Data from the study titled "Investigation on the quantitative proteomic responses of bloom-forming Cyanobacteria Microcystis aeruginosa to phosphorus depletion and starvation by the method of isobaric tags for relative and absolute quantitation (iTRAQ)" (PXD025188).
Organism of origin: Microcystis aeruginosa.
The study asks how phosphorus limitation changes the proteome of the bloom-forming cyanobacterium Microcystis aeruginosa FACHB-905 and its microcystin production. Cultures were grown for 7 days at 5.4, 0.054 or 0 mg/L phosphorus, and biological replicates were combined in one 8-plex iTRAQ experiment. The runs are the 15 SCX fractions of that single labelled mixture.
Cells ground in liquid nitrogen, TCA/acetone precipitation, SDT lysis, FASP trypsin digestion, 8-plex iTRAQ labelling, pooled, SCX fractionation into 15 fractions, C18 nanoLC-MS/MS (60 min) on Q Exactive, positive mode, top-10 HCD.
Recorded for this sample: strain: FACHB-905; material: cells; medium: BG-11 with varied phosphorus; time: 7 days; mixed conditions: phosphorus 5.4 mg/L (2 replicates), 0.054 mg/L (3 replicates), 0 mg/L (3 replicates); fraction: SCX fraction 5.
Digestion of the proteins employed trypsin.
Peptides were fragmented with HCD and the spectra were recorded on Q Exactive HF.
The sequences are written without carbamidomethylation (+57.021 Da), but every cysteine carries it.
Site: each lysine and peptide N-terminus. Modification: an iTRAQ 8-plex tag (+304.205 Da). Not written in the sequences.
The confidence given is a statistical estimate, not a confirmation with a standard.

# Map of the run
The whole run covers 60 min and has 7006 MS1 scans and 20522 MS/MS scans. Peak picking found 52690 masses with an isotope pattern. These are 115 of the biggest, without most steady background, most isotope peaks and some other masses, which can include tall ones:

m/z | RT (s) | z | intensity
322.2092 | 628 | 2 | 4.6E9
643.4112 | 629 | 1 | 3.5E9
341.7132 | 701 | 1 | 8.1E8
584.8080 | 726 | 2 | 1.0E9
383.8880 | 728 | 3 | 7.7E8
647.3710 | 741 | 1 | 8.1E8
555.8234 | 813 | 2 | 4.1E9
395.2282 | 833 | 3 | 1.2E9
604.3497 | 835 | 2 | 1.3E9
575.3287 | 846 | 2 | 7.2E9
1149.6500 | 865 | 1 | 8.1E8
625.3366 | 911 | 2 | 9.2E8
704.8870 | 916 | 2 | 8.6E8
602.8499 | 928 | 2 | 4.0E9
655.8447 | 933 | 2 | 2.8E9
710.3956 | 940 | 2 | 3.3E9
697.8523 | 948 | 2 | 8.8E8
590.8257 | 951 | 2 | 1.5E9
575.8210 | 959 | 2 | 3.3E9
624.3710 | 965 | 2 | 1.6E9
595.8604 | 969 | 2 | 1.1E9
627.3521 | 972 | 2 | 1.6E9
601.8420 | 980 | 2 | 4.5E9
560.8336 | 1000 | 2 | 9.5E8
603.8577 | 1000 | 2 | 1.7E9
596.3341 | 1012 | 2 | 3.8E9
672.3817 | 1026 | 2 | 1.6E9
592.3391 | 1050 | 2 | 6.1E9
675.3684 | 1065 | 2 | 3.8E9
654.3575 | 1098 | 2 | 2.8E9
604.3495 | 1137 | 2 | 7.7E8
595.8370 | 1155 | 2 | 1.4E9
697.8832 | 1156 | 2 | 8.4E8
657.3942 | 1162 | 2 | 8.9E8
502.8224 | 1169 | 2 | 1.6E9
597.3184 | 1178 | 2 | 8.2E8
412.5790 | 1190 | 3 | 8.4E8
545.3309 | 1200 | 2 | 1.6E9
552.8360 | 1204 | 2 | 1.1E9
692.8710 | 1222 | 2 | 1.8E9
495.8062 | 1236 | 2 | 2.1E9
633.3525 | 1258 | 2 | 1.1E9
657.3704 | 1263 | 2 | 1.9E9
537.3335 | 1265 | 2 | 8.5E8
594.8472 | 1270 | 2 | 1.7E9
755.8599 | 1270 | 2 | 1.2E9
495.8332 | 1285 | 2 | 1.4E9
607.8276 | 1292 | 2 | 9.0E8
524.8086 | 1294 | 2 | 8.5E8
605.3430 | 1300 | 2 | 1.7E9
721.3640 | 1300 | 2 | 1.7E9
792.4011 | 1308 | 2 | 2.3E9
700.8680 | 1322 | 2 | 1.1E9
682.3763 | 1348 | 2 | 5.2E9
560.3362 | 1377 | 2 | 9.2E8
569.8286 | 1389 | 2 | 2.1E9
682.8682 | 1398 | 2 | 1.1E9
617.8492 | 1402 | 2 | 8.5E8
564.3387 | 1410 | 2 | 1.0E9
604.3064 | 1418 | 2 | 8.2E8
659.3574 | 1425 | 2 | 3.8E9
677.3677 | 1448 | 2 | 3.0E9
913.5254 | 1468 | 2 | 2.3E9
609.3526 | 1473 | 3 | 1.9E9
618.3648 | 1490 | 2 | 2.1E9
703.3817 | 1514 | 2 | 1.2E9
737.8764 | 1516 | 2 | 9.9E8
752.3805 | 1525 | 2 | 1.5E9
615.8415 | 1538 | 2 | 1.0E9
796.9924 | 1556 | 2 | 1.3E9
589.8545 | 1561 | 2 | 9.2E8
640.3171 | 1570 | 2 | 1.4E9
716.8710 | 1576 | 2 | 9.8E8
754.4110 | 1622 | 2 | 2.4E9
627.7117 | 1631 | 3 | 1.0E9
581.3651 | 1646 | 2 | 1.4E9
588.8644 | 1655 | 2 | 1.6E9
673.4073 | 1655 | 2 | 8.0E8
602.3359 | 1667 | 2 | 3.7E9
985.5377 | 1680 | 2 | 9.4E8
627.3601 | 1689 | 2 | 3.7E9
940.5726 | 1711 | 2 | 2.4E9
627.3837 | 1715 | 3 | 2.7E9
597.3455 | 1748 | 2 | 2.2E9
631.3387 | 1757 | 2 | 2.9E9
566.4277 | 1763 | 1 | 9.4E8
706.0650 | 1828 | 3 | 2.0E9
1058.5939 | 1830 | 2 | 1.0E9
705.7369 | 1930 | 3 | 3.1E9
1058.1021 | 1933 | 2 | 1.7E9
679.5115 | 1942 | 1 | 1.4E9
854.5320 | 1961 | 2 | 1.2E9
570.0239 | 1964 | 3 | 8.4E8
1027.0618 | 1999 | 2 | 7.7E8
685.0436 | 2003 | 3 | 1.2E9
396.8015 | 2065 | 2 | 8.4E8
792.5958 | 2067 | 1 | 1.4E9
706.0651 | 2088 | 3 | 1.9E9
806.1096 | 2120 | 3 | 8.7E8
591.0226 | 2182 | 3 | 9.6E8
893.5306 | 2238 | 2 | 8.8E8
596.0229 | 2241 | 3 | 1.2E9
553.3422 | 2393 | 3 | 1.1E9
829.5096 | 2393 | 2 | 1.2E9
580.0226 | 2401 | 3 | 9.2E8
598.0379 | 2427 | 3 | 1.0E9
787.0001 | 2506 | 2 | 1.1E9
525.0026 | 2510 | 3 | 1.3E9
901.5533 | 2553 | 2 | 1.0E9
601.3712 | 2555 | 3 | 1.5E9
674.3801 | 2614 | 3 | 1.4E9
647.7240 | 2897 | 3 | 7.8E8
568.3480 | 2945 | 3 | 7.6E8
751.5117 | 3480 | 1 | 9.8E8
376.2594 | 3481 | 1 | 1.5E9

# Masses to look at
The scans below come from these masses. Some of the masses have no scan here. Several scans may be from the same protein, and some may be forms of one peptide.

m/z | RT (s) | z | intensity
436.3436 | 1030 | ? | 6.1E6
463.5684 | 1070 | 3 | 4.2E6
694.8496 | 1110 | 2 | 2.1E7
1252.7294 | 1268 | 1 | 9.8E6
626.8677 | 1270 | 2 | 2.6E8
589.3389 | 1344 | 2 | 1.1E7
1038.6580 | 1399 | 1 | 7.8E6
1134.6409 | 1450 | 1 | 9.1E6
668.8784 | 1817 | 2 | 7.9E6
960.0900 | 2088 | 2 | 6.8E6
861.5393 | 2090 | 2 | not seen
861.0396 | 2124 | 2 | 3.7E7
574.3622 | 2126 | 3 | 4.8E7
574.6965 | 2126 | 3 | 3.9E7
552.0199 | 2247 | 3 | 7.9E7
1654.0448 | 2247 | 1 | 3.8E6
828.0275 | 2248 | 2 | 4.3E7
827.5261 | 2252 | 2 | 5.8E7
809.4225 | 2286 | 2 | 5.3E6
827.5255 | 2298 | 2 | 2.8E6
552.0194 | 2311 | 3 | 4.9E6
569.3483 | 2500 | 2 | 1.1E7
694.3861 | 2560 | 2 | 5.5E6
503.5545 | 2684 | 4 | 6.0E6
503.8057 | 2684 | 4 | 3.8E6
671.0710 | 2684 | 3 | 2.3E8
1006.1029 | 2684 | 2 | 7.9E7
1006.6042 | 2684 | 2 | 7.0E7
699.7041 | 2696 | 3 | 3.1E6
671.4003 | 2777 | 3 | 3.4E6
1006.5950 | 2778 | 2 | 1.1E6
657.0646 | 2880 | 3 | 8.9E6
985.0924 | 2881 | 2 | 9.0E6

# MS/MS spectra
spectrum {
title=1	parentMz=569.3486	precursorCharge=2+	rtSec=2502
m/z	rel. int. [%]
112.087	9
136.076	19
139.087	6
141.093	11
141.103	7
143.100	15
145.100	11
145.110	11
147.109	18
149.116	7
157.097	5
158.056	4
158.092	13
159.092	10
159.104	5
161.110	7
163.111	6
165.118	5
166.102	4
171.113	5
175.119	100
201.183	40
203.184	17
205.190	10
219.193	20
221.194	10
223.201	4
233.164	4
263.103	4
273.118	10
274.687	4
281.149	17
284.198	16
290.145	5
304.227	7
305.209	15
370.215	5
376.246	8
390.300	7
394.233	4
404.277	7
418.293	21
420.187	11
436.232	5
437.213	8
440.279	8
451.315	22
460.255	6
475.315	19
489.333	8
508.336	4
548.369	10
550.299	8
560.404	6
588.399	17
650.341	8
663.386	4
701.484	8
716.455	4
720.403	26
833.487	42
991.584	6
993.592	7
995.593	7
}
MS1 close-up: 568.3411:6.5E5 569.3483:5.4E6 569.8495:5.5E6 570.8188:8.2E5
Peptide: IGLLFDR 0.99
Fragment assignments: 112.087: immonium R-NH3; 158.092: y1-NH3; 175.119: y1; 273.118: y2-NH3; 284.198: internal-GLL; 290.145: y2; 390.300: a1; 418.293: b1; 420.187: y3-NH3; 437.213: y3; 475.315: b2; 550.299: y4; 560.404: a3; 588.399: b3; 663.386: y5; 701.484: b4; 720.403: y6

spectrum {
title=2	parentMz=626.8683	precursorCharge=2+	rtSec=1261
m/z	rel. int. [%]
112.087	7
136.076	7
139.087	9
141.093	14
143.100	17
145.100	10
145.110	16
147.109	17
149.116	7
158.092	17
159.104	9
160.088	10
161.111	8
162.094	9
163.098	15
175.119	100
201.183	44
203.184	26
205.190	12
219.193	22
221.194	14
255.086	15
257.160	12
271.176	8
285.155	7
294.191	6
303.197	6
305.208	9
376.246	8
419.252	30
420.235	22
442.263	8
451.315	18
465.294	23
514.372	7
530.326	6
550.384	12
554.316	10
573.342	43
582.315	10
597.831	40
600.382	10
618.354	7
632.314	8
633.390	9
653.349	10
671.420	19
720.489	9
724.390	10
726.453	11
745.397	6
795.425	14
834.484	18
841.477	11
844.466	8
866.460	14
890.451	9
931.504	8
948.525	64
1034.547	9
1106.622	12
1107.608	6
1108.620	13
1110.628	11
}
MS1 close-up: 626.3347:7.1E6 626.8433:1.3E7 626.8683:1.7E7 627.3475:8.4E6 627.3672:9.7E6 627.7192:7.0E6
Peptide: NYAAAAIVR 0.99
Fragment assignments: 112.087: immonium R-NH3; 136.076: immonium Y; 158.092: y1-NH3; 175.119: y1; 257.160: y2-NH3; 285.155: internal-AAAA; 419.252: b1; 554.316: a2; 582.315: b2; 600.382: y6; 618.354: p-NH3(2+); 653.349: b3; 671.420: y7; 724.390: b4; 795.425: b5; 834.484: y8; 866.460: b6

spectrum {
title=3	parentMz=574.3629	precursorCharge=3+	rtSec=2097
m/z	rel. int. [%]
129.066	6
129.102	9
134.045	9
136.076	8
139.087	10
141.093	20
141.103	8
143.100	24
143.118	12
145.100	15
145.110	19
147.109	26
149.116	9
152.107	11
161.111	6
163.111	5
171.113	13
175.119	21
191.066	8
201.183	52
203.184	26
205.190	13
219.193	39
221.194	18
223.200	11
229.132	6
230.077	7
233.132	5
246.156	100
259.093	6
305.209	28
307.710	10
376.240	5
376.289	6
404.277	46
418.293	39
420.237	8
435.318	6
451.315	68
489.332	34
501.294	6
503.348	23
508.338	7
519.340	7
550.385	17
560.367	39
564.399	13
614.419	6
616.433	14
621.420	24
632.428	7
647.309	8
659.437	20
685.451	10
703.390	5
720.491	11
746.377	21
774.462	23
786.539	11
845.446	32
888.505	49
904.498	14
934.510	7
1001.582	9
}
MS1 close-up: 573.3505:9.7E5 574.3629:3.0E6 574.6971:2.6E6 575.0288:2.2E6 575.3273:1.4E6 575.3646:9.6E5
Peptide: LAAVDNIVAVK 0.99
Fragment assignments: 305.209: tag ion; 418.293: b1; 451.315: y1; 489.332: b2; 550.385: y2; 560.367: b3; 621.420: y3; 659.437: b4; 720.491: y4; 774.462: b5; 888.505: b6; 1001.582: b7

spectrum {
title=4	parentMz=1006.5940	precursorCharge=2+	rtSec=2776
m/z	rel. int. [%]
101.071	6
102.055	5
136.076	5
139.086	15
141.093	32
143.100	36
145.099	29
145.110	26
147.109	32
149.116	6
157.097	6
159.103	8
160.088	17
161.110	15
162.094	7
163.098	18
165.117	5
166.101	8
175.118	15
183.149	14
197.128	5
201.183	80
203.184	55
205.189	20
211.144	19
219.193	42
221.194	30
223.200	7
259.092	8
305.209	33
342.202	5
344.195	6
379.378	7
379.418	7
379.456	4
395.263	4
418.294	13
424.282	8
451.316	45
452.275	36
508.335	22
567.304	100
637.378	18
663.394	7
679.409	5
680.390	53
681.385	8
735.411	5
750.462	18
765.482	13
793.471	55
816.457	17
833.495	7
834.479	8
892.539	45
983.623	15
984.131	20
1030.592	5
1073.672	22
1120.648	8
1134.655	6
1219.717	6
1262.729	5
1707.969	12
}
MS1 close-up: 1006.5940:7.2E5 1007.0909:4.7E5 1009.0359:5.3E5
Peptide: FDLLVLEQIQ[Deamidated]GK 0.99
Fragment assignments: 101.071: immonium Q; 102.055: immonium E; 305.209: tag ion; 342.202: internal-DLL; 424.282: a1; 451.316: y1; 452.275: b1; 508.335: y2; 567.304: b2; 637.378: y3; 680.390: b3; 750.462: y4; 765.482: a4; 793.471: b4; 892.539: b5; 1120.648: y7; 1134.655: b7; 1219.717: y8; 1262.729: b8

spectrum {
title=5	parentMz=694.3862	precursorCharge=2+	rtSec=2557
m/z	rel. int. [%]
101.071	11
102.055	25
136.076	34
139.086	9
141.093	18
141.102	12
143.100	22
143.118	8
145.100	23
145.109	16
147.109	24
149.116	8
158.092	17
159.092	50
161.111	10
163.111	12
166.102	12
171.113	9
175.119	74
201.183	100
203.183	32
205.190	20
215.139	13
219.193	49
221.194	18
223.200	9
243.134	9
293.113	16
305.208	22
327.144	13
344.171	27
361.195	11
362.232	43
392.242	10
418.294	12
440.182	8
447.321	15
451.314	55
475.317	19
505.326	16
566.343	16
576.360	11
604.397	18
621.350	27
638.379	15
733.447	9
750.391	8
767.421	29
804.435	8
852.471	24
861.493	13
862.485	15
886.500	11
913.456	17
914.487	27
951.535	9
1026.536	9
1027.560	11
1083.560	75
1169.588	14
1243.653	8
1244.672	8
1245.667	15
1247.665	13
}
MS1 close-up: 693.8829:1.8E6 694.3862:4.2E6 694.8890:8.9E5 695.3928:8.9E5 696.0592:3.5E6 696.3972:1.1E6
Peptide: GLYEFIWR 0.99
Fragment assignments: 102.055: immonium E; 136.076: immonium Y; 158.092: y1-NH3; 159.092: immonium W; 175.119: y1; 344.171: y2-NH3; 361.195: y2; 362.232: b1; 440.182: internal-YEF; 447.321: a2; 475.317: b2; 621.350: y4; 638.379: b3; 750.391: y5; 767.421: b4; 886.500: a5; 913.456: y6; 914.487: b5; 1026.536: y7; 1027.560: b6

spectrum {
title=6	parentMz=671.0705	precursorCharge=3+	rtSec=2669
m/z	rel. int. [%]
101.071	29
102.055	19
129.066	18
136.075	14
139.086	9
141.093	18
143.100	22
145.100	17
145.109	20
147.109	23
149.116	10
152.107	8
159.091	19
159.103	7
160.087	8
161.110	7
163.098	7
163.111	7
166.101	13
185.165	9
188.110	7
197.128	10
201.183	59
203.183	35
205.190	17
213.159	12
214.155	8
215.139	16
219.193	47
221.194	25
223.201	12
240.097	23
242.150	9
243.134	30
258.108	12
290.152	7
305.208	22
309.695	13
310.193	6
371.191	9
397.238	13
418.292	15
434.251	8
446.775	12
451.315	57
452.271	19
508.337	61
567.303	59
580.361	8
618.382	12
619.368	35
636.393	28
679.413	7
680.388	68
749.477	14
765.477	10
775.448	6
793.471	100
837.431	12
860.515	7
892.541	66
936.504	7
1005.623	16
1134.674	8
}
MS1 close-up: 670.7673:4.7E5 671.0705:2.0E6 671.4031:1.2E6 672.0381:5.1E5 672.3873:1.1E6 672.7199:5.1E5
Compared with scan 4, the neutral mass is about 0.98 Da lighter. Recurring here: scan 4's b2, b3, b4, b5, b7, y1 and y2. Shifted by that mass: that scan's y3 to 636.393, y4 to 749.477.
Peptide: FDLLVLEQIQGK 0.99
Fragment assignments: 101.071: immonium Q; 102.055: immonium E; 185.165: internal-LV-CO; 213.159: internal-LV; 214.155: internal-QI-CO; 215.139: internal-LE-CO; 240.097: internal-EQ-H2O; 242.150: internal-QI; 243.134: internal-LE; 258.108: internal-EQ; 305.208: tag ion; 371.191: internal-LEQ; 451.315: y1; 508.337: y2; 567.303: b2; 618.382: y3-H2O; 619.368: y3-NH3; 636.393: y3; 680.388: b3; 749.477: y4; 765.477: a4; 793.471: b4; 860.515: y5-NH3; 892.541: b5; 1005.623: b6; 1134.674: b7

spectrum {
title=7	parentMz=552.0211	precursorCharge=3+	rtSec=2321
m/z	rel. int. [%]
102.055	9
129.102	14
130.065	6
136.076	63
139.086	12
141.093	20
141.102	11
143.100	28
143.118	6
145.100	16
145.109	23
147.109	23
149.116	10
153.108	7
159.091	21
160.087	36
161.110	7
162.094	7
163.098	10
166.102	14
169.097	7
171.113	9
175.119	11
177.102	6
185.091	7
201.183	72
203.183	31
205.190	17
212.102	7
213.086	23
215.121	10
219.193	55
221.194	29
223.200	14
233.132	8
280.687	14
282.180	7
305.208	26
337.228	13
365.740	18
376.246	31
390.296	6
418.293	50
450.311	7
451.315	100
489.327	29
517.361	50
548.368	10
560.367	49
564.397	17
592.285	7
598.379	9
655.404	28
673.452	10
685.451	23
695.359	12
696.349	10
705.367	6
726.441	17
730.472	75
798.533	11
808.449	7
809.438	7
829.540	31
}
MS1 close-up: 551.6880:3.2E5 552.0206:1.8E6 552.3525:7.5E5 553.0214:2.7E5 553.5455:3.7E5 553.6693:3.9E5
Peptide: AIALGVVAGFK 0.99
Fragment assignments: 305.208: tag ion; 376.246: b1; 451.315: y1; 489.327: b2; 560.367: b3; 598.379: y2; 655.404: y3; 673.452: b4; 726.441: y4; 730.472: b5; 829.540: b6

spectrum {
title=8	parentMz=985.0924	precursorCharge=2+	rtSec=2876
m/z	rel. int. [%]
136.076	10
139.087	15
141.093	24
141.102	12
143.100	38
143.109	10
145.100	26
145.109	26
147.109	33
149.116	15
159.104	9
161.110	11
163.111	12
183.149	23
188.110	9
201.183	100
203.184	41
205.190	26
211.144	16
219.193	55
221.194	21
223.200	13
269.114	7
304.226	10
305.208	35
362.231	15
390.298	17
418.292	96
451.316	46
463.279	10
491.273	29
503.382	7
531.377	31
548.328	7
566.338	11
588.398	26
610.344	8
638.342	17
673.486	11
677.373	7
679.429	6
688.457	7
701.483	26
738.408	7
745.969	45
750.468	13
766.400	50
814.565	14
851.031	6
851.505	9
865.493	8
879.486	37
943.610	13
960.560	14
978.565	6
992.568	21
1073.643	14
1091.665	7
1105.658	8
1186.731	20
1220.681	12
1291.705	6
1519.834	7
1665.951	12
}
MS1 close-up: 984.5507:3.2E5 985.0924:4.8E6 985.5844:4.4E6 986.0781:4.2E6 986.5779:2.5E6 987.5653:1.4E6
Peptide: LLGLLEKDPIYS 0.99
Fragment assignments: 136.076: immonium Y; 269.114: y2; 305.208: tag ion; 390.298: a1; 418.292: b1; 503.382: a2; 531.377: b2; 588.398: b3; 673.486: a4; 677.373: internal-EKD; 688.457: b7(2+); 701.483: b4; 745.969: b8(2+); 814.565: b5; 851.031: b10(2+); 943.610: b6

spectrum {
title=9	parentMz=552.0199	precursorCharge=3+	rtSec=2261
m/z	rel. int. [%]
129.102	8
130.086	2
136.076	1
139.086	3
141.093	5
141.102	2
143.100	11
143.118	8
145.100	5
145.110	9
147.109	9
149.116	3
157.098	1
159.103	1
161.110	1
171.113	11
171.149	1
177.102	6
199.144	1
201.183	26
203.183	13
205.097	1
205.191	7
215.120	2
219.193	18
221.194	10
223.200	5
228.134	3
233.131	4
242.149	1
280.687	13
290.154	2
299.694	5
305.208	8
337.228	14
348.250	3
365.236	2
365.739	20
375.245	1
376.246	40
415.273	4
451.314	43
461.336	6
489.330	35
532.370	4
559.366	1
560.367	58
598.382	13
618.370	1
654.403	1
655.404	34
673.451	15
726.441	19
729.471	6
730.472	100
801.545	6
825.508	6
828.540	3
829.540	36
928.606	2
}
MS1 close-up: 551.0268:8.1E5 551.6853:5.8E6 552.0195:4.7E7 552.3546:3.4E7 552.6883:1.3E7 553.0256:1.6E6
Same precursor as scan 7. Recurring here: scan 7's b3, b4, b5, b6, y1, y2, y3 and y4.
Peptide: AIALGVVAGFK 0.99
Fragment assignments: 129.102: internal-GV-CO; 143.118: internal-LG-CO; 157.098: internal-GV; 171.113: internal-LG; 171.149: internal-VV-CO; 177.102: internal-GF-CO; 199.144: internal-VV; 205.097: internal-GF; 228.134: internal-VAG; 242.149: internal-ALG; 299.694: y2(2+); 305.208: tag ion; 348.250: a1; 376.246: b1; 451.314: y1; 461.336: a2; 489.330: b2; 532.370: a3; 560.367: b3; 598.382: y2; 655.404: y3; 673.451: b4; 726.441: y4; 730.472: b5; 801.545: a6; 825.508: y5; 829.540: b6; 928.606: b7

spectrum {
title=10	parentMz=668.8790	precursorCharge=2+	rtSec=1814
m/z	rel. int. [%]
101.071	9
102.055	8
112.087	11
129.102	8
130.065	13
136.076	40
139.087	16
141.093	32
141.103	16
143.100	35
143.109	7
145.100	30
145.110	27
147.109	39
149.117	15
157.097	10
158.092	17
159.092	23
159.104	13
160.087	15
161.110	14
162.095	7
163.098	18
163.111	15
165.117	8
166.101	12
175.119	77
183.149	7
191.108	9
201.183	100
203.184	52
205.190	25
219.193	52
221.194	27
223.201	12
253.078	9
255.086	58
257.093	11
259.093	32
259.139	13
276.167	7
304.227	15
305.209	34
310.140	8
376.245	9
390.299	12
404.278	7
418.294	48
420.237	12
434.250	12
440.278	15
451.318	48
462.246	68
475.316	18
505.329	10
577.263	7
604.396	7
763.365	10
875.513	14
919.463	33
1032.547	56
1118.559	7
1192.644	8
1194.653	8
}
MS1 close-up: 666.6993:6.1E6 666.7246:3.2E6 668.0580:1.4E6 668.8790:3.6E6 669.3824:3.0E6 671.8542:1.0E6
Peptide: LGVSVDWTR 0.99
Fragment assignments: 112.087: immonium R-NH3; 158.092: y1-NH3; 159.092: immonium W; 175.119: y1; 259.139: y2-NH3; 276.167: y2; 390.299: a1; 418.294: b1; 462.246: y3; 475.316: b2; 763.365: y6; 875.513: b6; 919.463: y8

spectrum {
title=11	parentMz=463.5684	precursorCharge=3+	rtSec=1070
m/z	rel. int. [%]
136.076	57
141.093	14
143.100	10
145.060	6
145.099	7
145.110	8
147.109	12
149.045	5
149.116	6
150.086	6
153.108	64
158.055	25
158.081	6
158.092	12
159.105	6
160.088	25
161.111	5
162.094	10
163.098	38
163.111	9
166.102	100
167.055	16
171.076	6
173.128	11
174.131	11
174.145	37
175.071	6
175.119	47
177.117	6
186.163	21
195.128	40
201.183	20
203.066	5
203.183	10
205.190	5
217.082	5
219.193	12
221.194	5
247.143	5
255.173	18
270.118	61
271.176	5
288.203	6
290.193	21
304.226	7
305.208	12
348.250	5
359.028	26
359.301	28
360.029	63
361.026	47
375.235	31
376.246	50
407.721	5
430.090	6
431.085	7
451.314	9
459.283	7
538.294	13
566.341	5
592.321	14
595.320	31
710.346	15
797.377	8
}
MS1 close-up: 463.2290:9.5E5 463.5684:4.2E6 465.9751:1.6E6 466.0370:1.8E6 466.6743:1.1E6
Peptide: ATDSN[Deamidated]GYSIR 0.95
Fragment assignments: 136.076: immonium Y; 158.092: y1-NH3; 175.119: y1; 271.176: y2-NH3; 288.203: y2; 348.250: a1; 375.235: y3; 376.246: b1; 459.283: b2-H2O; 538.294: y4; 592.321: b3; 595.320: y5; 710.346: y6; 797.377: y7

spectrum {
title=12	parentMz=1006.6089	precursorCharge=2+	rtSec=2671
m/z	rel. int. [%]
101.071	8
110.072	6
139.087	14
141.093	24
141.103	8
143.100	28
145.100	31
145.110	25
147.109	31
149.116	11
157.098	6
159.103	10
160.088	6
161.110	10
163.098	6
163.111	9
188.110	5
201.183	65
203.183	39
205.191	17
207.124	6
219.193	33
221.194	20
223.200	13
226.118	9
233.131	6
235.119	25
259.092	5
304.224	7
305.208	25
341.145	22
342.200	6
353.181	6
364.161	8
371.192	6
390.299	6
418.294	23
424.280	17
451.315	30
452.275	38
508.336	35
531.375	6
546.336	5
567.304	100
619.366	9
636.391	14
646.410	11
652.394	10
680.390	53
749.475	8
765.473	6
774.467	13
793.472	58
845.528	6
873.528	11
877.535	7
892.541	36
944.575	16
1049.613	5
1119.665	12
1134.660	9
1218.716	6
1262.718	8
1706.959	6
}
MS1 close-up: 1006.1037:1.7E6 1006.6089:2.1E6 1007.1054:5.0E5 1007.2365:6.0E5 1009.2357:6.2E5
Peptide: FDLLVLEQIQGK selected as M+1 0.99
Fragment assignments: 101.071: immonium Q; 305.208: tag ion; 342.200: internal-DLL; 353.181: internal-LEQ-H2O; 371.192: internal-LEQ; 424.280: a1; 451.315: y1; 452.275: b1; 508.336: y2; 567.304: b2; 619.366: y3-NH3; 636.391: y3; 652.394: a3; 680.390: b3; 749.475: y4; 765.473: a4; 793.472: b4; 877.535: y5; 892.541: b5; 1119.665: y7; 1134.660: b7; 1218.716: y8; 1262.718: b8

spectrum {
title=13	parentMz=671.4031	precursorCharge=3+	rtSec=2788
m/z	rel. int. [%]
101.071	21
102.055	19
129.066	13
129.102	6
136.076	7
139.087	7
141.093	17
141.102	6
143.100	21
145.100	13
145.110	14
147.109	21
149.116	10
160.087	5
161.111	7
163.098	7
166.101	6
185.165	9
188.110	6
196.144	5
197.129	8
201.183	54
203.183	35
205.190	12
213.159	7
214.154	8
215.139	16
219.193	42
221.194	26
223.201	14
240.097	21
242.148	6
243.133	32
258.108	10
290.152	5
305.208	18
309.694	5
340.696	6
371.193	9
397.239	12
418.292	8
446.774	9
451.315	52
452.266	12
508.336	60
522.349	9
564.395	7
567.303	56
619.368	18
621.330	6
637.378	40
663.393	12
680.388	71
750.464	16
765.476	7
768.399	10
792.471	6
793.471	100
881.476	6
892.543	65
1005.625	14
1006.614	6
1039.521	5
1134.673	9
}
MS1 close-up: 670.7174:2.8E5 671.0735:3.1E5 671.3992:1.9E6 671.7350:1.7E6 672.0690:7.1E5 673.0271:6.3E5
The same neutral mass as scan 4, in a different charge state and at about the same time. Shared peaks include scan 4's b3, b4, b5, b7, y1, y2, y3 and y4.
Peptide: FDLLVLEQIQ[Deamidated]GK 0.99
Fragment assignments: 101.071: immonium Q; 102.055: immonium E; 185.165: internal-LV-CO; 213.159: internal-LV; 214.154: internal-QI-CO; 215.139: internal-LE-CO; 240.097: internal-EQ-H2O; 242.148: internal-QI; 243.133: internal-LE; 258.108: internal-EQ; 305.208: tag ion; 371.193: internal-LEQ; 451.315: y1; 508.336: y2; 567.303: b2; 619.368: y3-H2O; 637.378: y3; 680.388: b3; 750.464: y4; 765.476: a4; 793.471: b4; 892.543: b5; 1005.625: b6; 1134.673: b7

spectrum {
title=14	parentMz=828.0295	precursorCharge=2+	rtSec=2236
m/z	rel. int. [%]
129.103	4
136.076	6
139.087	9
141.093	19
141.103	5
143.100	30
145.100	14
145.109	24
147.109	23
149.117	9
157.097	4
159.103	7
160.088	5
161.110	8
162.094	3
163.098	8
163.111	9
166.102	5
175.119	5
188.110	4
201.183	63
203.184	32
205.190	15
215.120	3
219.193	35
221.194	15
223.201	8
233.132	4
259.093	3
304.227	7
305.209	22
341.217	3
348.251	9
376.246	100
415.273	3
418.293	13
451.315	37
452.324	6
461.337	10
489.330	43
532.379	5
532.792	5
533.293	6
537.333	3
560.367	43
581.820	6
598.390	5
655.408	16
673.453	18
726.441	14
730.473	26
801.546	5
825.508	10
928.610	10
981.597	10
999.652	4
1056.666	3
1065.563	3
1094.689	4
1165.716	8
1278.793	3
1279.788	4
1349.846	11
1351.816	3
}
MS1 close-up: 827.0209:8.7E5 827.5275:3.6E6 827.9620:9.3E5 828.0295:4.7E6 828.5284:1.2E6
Peptide: AIALGVVAGFK selected as M+1 0.99
Fragment assignments: 129.103: internal-GV-CO; 157.097: internal-GV; 305.209: tag ion; 341.217: internal-ALGV; 348.251: a1; 376.246: b1; 451.315: y1; 461.337: a2; 489.330: b2; 532.379: a3; 560.367: b3; 598.390: y2; 655.408: y3; 673.453: b4; 726.441: y4; 730.473: b5; 825.508: y5; 928.610: b7; 981.597: y7; 999.652: b8; 1056.666: b9; 1094.689: y8; 1165.716: y9; 1278.793: y10; 1279.788: y10+i

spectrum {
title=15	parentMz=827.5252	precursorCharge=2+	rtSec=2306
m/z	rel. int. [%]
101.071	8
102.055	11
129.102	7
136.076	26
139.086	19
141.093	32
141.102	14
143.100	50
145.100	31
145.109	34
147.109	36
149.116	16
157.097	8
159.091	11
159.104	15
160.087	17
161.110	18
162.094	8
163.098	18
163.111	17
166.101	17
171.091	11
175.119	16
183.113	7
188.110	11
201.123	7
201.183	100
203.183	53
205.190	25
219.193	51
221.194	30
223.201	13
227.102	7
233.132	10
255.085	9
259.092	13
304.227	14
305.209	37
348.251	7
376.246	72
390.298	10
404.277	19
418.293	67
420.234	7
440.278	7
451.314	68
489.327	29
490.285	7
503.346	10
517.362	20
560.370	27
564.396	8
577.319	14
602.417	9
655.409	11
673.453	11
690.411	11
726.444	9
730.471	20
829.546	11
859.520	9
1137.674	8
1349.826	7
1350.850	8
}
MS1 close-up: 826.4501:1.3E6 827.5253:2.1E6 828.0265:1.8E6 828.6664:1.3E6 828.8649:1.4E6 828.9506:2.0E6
Same neutral mass as scan 9, in a different charge state. The peaks in common include scan 9's b2, b3, b4, b5, b6, y1, y3 and y4.
Peptide: AIALGVVAGFK 0.99
Fragment assignments: 348.251: a1; 376.246: b1; 451.314: y1; 489.327: b2; 560.370: b3; 655.409: y3; 673.453: b4; 726.444: y4; 730.471: b5; 829.546: b6

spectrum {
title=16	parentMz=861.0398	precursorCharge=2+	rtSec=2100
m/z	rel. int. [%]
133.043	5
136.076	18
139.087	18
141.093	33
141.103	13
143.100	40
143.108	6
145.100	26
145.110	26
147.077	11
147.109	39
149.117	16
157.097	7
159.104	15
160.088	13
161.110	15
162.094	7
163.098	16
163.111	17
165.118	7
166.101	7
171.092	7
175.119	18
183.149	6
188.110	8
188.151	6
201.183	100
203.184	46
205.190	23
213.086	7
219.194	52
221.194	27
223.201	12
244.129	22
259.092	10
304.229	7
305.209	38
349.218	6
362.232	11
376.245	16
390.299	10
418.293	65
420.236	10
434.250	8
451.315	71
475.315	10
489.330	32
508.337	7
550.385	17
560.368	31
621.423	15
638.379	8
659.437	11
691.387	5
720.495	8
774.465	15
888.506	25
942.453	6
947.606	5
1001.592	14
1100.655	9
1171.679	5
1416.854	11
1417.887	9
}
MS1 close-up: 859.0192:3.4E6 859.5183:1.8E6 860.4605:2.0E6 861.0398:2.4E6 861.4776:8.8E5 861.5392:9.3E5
The same neutral mass as scan 3, in a different charge state and at about the same time. Recurring here: scan 3's b4, b5, b6, b7, y1, y2, y3 and y4.
Peptide: LAAVDNIVAVK 0.99
Fragment assignments: 305.209: tag ion; 390.299: a1; 418.293: b1; 451.315: y1; 489.330: b2; 550.385: y2; 560.368: b3; 621.423: y3; 659.437: b4; 720.495: y4; 774.465: b5; 888.506: b6; 947.606: y6; 1001.592: b7; 1100.655: b8; 1171.679: b9

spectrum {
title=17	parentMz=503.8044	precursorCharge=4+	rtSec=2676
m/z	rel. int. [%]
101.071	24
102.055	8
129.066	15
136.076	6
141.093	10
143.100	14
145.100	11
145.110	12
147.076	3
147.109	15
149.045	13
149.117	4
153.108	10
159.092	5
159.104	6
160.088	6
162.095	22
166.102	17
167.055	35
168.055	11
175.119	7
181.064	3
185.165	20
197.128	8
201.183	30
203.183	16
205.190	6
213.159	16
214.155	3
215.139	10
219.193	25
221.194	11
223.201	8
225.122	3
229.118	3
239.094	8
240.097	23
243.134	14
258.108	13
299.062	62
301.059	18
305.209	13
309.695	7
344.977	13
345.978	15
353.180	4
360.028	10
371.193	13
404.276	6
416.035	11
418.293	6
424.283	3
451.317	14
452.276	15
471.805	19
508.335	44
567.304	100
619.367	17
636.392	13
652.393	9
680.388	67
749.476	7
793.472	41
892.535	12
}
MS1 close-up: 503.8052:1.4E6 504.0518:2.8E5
Peptide: FDLLVLEQIQGK selected as M+1 0.95
Fragment assignments: 101.071: immonium Q; 102.055: immonium E; 305.209: tag ion; 424.283: a1; 451.317: y1; 452.276: b1; 508.335: y2; 567.304: b2; 619.367: y3-NH3; 636.392: y3; 652.393: a3; 680.388: b3; 749.476: y4; 793.472: b4; 892.535: b5

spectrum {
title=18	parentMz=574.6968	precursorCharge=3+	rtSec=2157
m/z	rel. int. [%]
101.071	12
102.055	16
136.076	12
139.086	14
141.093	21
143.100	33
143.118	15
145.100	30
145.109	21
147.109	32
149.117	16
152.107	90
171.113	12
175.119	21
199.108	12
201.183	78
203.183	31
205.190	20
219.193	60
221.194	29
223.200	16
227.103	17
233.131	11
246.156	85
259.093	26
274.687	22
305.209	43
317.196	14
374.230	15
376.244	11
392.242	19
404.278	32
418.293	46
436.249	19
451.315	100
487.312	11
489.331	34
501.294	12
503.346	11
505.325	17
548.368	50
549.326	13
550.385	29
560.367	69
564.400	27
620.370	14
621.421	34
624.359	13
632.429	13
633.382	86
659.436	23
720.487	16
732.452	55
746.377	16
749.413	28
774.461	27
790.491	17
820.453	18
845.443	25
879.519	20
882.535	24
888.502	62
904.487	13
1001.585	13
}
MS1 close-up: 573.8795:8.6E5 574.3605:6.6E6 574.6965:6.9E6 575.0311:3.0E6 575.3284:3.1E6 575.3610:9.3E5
Peptide: LAAVDNIVAVK selected as M+1 0.99
Fragment assignments: 305.209: tag ion; 418.293: b1; 451.315: y1; 489.331: b2; 550.385: y2; 560.367: b3; 621.421: y3; 659.436: b4; 720.487: y4; 774.461: b5; 888.502: b6; 1001.585: b7

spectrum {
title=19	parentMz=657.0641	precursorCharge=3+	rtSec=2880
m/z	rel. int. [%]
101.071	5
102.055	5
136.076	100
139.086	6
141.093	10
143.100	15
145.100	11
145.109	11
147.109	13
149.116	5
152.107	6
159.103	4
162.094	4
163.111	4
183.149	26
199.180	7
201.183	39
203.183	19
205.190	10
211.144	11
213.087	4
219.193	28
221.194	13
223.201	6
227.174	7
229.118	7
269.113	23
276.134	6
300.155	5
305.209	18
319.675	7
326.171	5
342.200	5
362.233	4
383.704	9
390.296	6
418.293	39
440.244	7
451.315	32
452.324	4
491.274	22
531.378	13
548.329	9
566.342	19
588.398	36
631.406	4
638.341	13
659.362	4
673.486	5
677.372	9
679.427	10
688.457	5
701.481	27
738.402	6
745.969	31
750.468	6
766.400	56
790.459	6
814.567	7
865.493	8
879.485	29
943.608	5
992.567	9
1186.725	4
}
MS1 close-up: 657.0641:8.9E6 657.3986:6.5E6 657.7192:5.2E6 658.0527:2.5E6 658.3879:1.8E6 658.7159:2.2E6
The same neutral mass as scan 8, in a different charge state and at about the same time. The peaks in common include that scan's b2, b3, b4, b5, b6, b7(2+), b8(2+) and y2.
Peptide: LLGLLEKDPIYS 0.99
Fragment assignments: 102.055: immonium E; 136.076: immonium Y; 269.113: y2; 305.209: tag ion; 326.171: internal-DPI; 390.296: a1; 418.293: b1; 531.378: b2; 588.398: b3; 659.362: internal-EKD-H2O; 673.486: a4; 677.372: internal-EKD; 688.457: b7(2+); 701.481: b4; 745.969: b8(2+); 790.459: internal-LEKD; 814.567: b5; 943.608: b6

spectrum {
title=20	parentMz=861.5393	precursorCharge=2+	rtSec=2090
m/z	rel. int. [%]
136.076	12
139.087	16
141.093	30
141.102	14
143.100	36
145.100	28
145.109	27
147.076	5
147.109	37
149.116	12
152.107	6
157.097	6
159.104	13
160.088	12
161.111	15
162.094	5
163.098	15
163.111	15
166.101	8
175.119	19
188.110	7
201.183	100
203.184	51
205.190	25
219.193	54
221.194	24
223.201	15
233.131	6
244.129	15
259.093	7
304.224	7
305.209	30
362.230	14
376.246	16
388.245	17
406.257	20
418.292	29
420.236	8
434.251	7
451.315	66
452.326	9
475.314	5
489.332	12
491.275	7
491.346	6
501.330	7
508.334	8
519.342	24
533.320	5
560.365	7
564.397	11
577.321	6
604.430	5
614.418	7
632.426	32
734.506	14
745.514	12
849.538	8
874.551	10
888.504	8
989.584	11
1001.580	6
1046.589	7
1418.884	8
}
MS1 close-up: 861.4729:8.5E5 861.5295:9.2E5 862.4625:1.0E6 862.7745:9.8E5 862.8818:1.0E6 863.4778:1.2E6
Peptide: LAAVDNIVAVK selected as M+1 0.65 or ITLLAGPSGVGK selected as M+1 0.15
Different peptides fit this precursor.
Fragment assignments, taking the likeliest candidate: 305.209: tag ion; 418.292: b1; 451.315: y1; 489.332: b2; 560.365: b3; 888.504: b6; 1001.580: b7

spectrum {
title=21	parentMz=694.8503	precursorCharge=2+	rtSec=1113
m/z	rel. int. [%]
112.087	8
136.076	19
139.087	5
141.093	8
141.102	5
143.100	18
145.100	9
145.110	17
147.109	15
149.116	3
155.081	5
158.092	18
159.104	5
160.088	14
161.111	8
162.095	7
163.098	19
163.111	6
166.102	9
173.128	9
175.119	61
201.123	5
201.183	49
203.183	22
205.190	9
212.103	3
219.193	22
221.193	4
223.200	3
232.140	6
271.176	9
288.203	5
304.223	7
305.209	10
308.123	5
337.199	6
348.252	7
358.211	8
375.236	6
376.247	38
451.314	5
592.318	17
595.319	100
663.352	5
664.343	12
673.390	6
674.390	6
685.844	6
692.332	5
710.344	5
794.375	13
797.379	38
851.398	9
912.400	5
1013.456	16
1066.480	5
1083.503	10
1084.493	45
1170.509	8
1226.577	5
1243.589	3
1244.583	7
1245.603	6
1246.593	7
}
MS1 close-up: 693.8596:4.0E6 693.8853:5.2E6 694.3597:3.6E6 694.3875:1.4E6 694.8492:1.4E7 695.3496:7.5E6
The same neutral mass as scan 11, in a different charge state. Recurring here: scan 11's b1, b3, y1, y2, y3, y5, y6 and y7.
Peptide: ATDSN[Deamidated]GYSIR 0.95
Fragment assignments: 112.087: immonium R-NH3; 136.076: immonium Y; 158.092: y1-NH3; 173.128: internal-SI-CO; 175.119: y1; 201.123: internal-SI; 271.176: y2-NH3; 288.203: y2; 305.209: tag ion; 308.123: internal-GYS; 348.252: a1; 358.211: y3-NH3; 375.236: y3; 376.247: b1; 592.318: b3; 595.319: y5; 685.844: p-H2O(2+); 692.332: y6-H2O; 710.344: y6; 794.375: b5; 797.379: y7; 851.398: b6; 912.400: y8; 1013.456: y9; 1083.503: b8-H2O; 1084.493: b8-NH3

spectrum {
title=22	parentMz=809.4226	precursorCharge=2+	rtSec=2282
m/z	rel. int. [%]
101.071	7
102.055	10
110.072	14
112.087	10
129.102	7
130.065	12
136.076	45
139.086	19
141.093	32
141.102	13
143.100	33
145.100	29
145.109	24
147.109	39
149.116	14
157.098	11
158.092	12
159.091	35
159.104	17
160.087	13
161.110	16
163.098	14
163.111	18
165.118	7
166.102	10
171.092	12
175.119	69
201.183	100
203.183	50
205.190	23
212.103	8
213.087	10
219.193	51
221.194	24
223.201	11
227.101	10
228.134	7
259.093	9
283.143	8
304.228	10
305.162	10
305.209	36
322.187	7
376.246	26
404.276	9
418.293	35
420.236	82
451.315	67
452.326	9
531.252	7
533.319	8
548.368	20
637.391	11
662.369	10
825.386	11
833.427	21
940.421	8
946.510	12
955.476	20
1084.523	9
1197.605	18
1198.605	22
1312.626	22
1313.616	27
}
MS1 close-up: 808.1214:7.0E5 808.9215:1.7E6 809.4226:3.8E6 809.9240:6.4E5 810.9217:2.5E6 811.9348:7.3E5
Peptide: DIEGNLWYFR selected as M+1 0.99
Fragment assignments: 102.055: immonium E; 112.087: immonium R-NH3; 136.076: immonium Y; 158.092: y1-NH3; 159.091: immonium W; 175.119: y1; 305.162: y2-NH3; 322.187: y2; 420.236: b1; 533.319: b2; 662.369: b3; 833.427: b5; 946.510: b6; 955.476: y7; 1084.523: y8; 1197.605: y9; 1198.605: y9+i

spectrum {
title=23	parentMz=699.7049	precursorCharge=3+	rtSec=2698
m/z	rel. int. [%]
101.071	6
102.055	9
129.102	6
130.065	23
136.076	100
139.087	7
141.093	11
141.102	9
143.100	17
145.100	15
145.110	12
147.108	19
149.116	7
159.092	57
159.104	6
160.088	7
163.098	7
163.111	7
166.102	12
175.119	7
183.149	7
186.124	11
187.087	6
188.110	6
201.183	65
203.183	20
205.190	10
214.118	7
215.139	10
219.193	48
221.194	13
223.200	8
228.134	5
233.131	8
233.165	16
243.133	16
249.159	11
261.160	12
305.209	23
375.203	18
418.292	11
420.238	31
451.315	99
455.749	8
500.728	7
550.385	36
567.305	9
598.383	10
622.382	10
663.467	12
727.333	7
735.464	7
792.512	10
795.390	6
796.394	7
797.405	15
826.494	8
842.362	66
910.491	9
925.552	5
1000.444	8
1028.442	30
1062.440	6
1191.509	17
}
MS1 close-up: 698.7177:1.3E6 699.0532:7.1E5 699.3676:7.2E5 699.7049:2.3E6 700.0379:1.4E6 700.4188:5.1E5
Peptide: DFCDWYIELVK selected as M+1 0.99
Fragment assignments: 102.055: immonium E; 136.076: immonium Y; 159.092: immonium W; 215.139: internal-IE-CO; 243.133: internal-IE; 305.209: tag ion; 420.238: b1; 451.315: y1; 550.385: y2; 567.305: b2; 663.467: y3; 727.333: b3; 792.512: y4; 842.362: b4; 1000.444: a5; 1028.442: b5; 1191.509: b6

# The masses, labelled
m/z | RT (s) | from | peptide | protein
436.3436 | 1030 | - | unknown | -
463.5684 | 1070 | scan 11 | ATDSN[Deamidated]GYSIR | SLH domain-containing protein (B0JSM4)
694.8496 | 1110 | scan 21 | ATDSN[Deamidated]GYSIR | SLH domain-containing protein (B0JSM4)
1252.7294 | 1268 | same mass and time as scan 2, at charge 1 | NYAAAAIVR | SLH domain-containing protein (B0JSM4)
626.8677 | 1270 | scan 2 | NYAAAAIVR | SLH domain-containing protein (B0JSM4)
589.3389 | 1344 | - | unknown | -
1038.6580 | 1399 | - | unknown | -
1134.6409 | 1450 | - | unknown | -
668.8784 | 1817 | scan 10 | LGVSVDWTR | valS
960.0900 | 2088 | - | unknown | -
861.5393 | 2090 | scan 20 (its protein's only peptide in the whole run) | LAAVDNIVAVK selected as M+1 (uncertain) | dapA, if the peptide is right (rests on one peptide)
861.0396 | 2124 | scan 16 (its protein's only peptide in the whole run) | LAAVDNIVAVK | dapA (rests on one peptide)
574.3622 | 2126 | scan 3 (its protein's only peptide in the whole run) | LAAVDNIVAVK | dapA (rests on one peptide)
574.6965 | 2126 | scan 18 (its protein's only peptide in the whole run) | LAAVDNIVAVK selected as M+1 | dapA (rests on one peptide)
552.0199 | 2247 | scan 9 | AIALGVVAGFK | SLH domain-containing protein (B0JSM4)
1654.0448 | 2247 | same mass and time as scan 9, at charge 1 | AIALGVVAGFK | SLH domain-containing protein (B0JSM4)
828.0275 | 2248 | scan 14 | AIALGVVAGFK selected as M+1 | SLH domain-containing protein (B0JSM4)
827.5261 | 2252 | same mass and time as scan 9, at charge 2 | AIALGVVAGFK | SLH domain-containing protein (B0JSM4)
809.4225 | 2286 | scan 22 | DIEGNLWYFR selected as M+1 | valS
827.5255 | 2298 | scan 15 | AIALGVVAGFK | SLH domain-containing protein (B0JSM4)
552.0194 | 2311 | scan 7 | AIALGVVAGFK | SLH domain-containing protein (B0JSM4)
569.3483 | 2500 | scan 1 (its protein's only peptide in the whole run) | IGLLFDR | Uncharacterized protein (B3DF89) (rests on one peptide)
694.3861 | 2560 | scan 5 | GLYEFIWR | valS
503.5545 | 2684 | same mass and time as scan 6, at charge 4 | FDLLVLEQIQGK | SLH domain-containing protein (B0JSM4)
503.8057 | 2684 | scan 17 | FDLLVLEQIQGK selected as M+1 | SLH domain-containing protein (B0JSM4)
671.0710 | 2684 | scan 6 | FDLLVLEQIQGK | SLH domain-containing protein (B0JSM4)
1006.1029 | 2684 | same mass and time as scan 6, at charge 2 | FDLLVLEQIQGK | SLH domain-containing protein (B0JSM4)
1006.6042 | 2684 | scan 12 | FDLLVLEQIQGK selected as M+1 | SLH domain-containing protein (B0JSM4)
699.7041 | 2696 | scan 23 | DFCDWYIELVK selected as M+1 | valS
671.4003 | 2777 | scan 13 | FDLLVLEQIQ[Deamidated]GK | SLH domain-containing protein (B0JSM4)
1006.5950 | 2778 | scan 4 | FDLLVLEQIQ[Deamidated]GK | SLH domain-containing protein (B0JSM4)
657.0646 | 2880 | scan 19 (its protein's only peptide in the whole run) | LLGLLEKDPIYS | Glycosyl transferase (B0JGT1) (rests on one peptide)
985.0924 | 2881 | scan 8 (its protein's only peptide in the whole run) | LLGLLEKDPIYS | Glycosyl transferase (B0JGT1) (rests on one peptide)

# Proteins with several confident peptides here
- Scans 2, 4, 6, 7, 9, 11, 12, 13, 14, 15, 17 and 21: 4 peptides of SLH domain-containing protein (MAE_43600, B0JSM4). These scans cover residues 47-58, 88-97, 214-224 and 378-386 of its 396 residues.
- Scans 5, 10, 22 and 23: 4 peptides of Valine--tRNA ligase (valS, B0JL75). These scans cover residues 135-143, 195-204 and 661-679 of its 906 residues.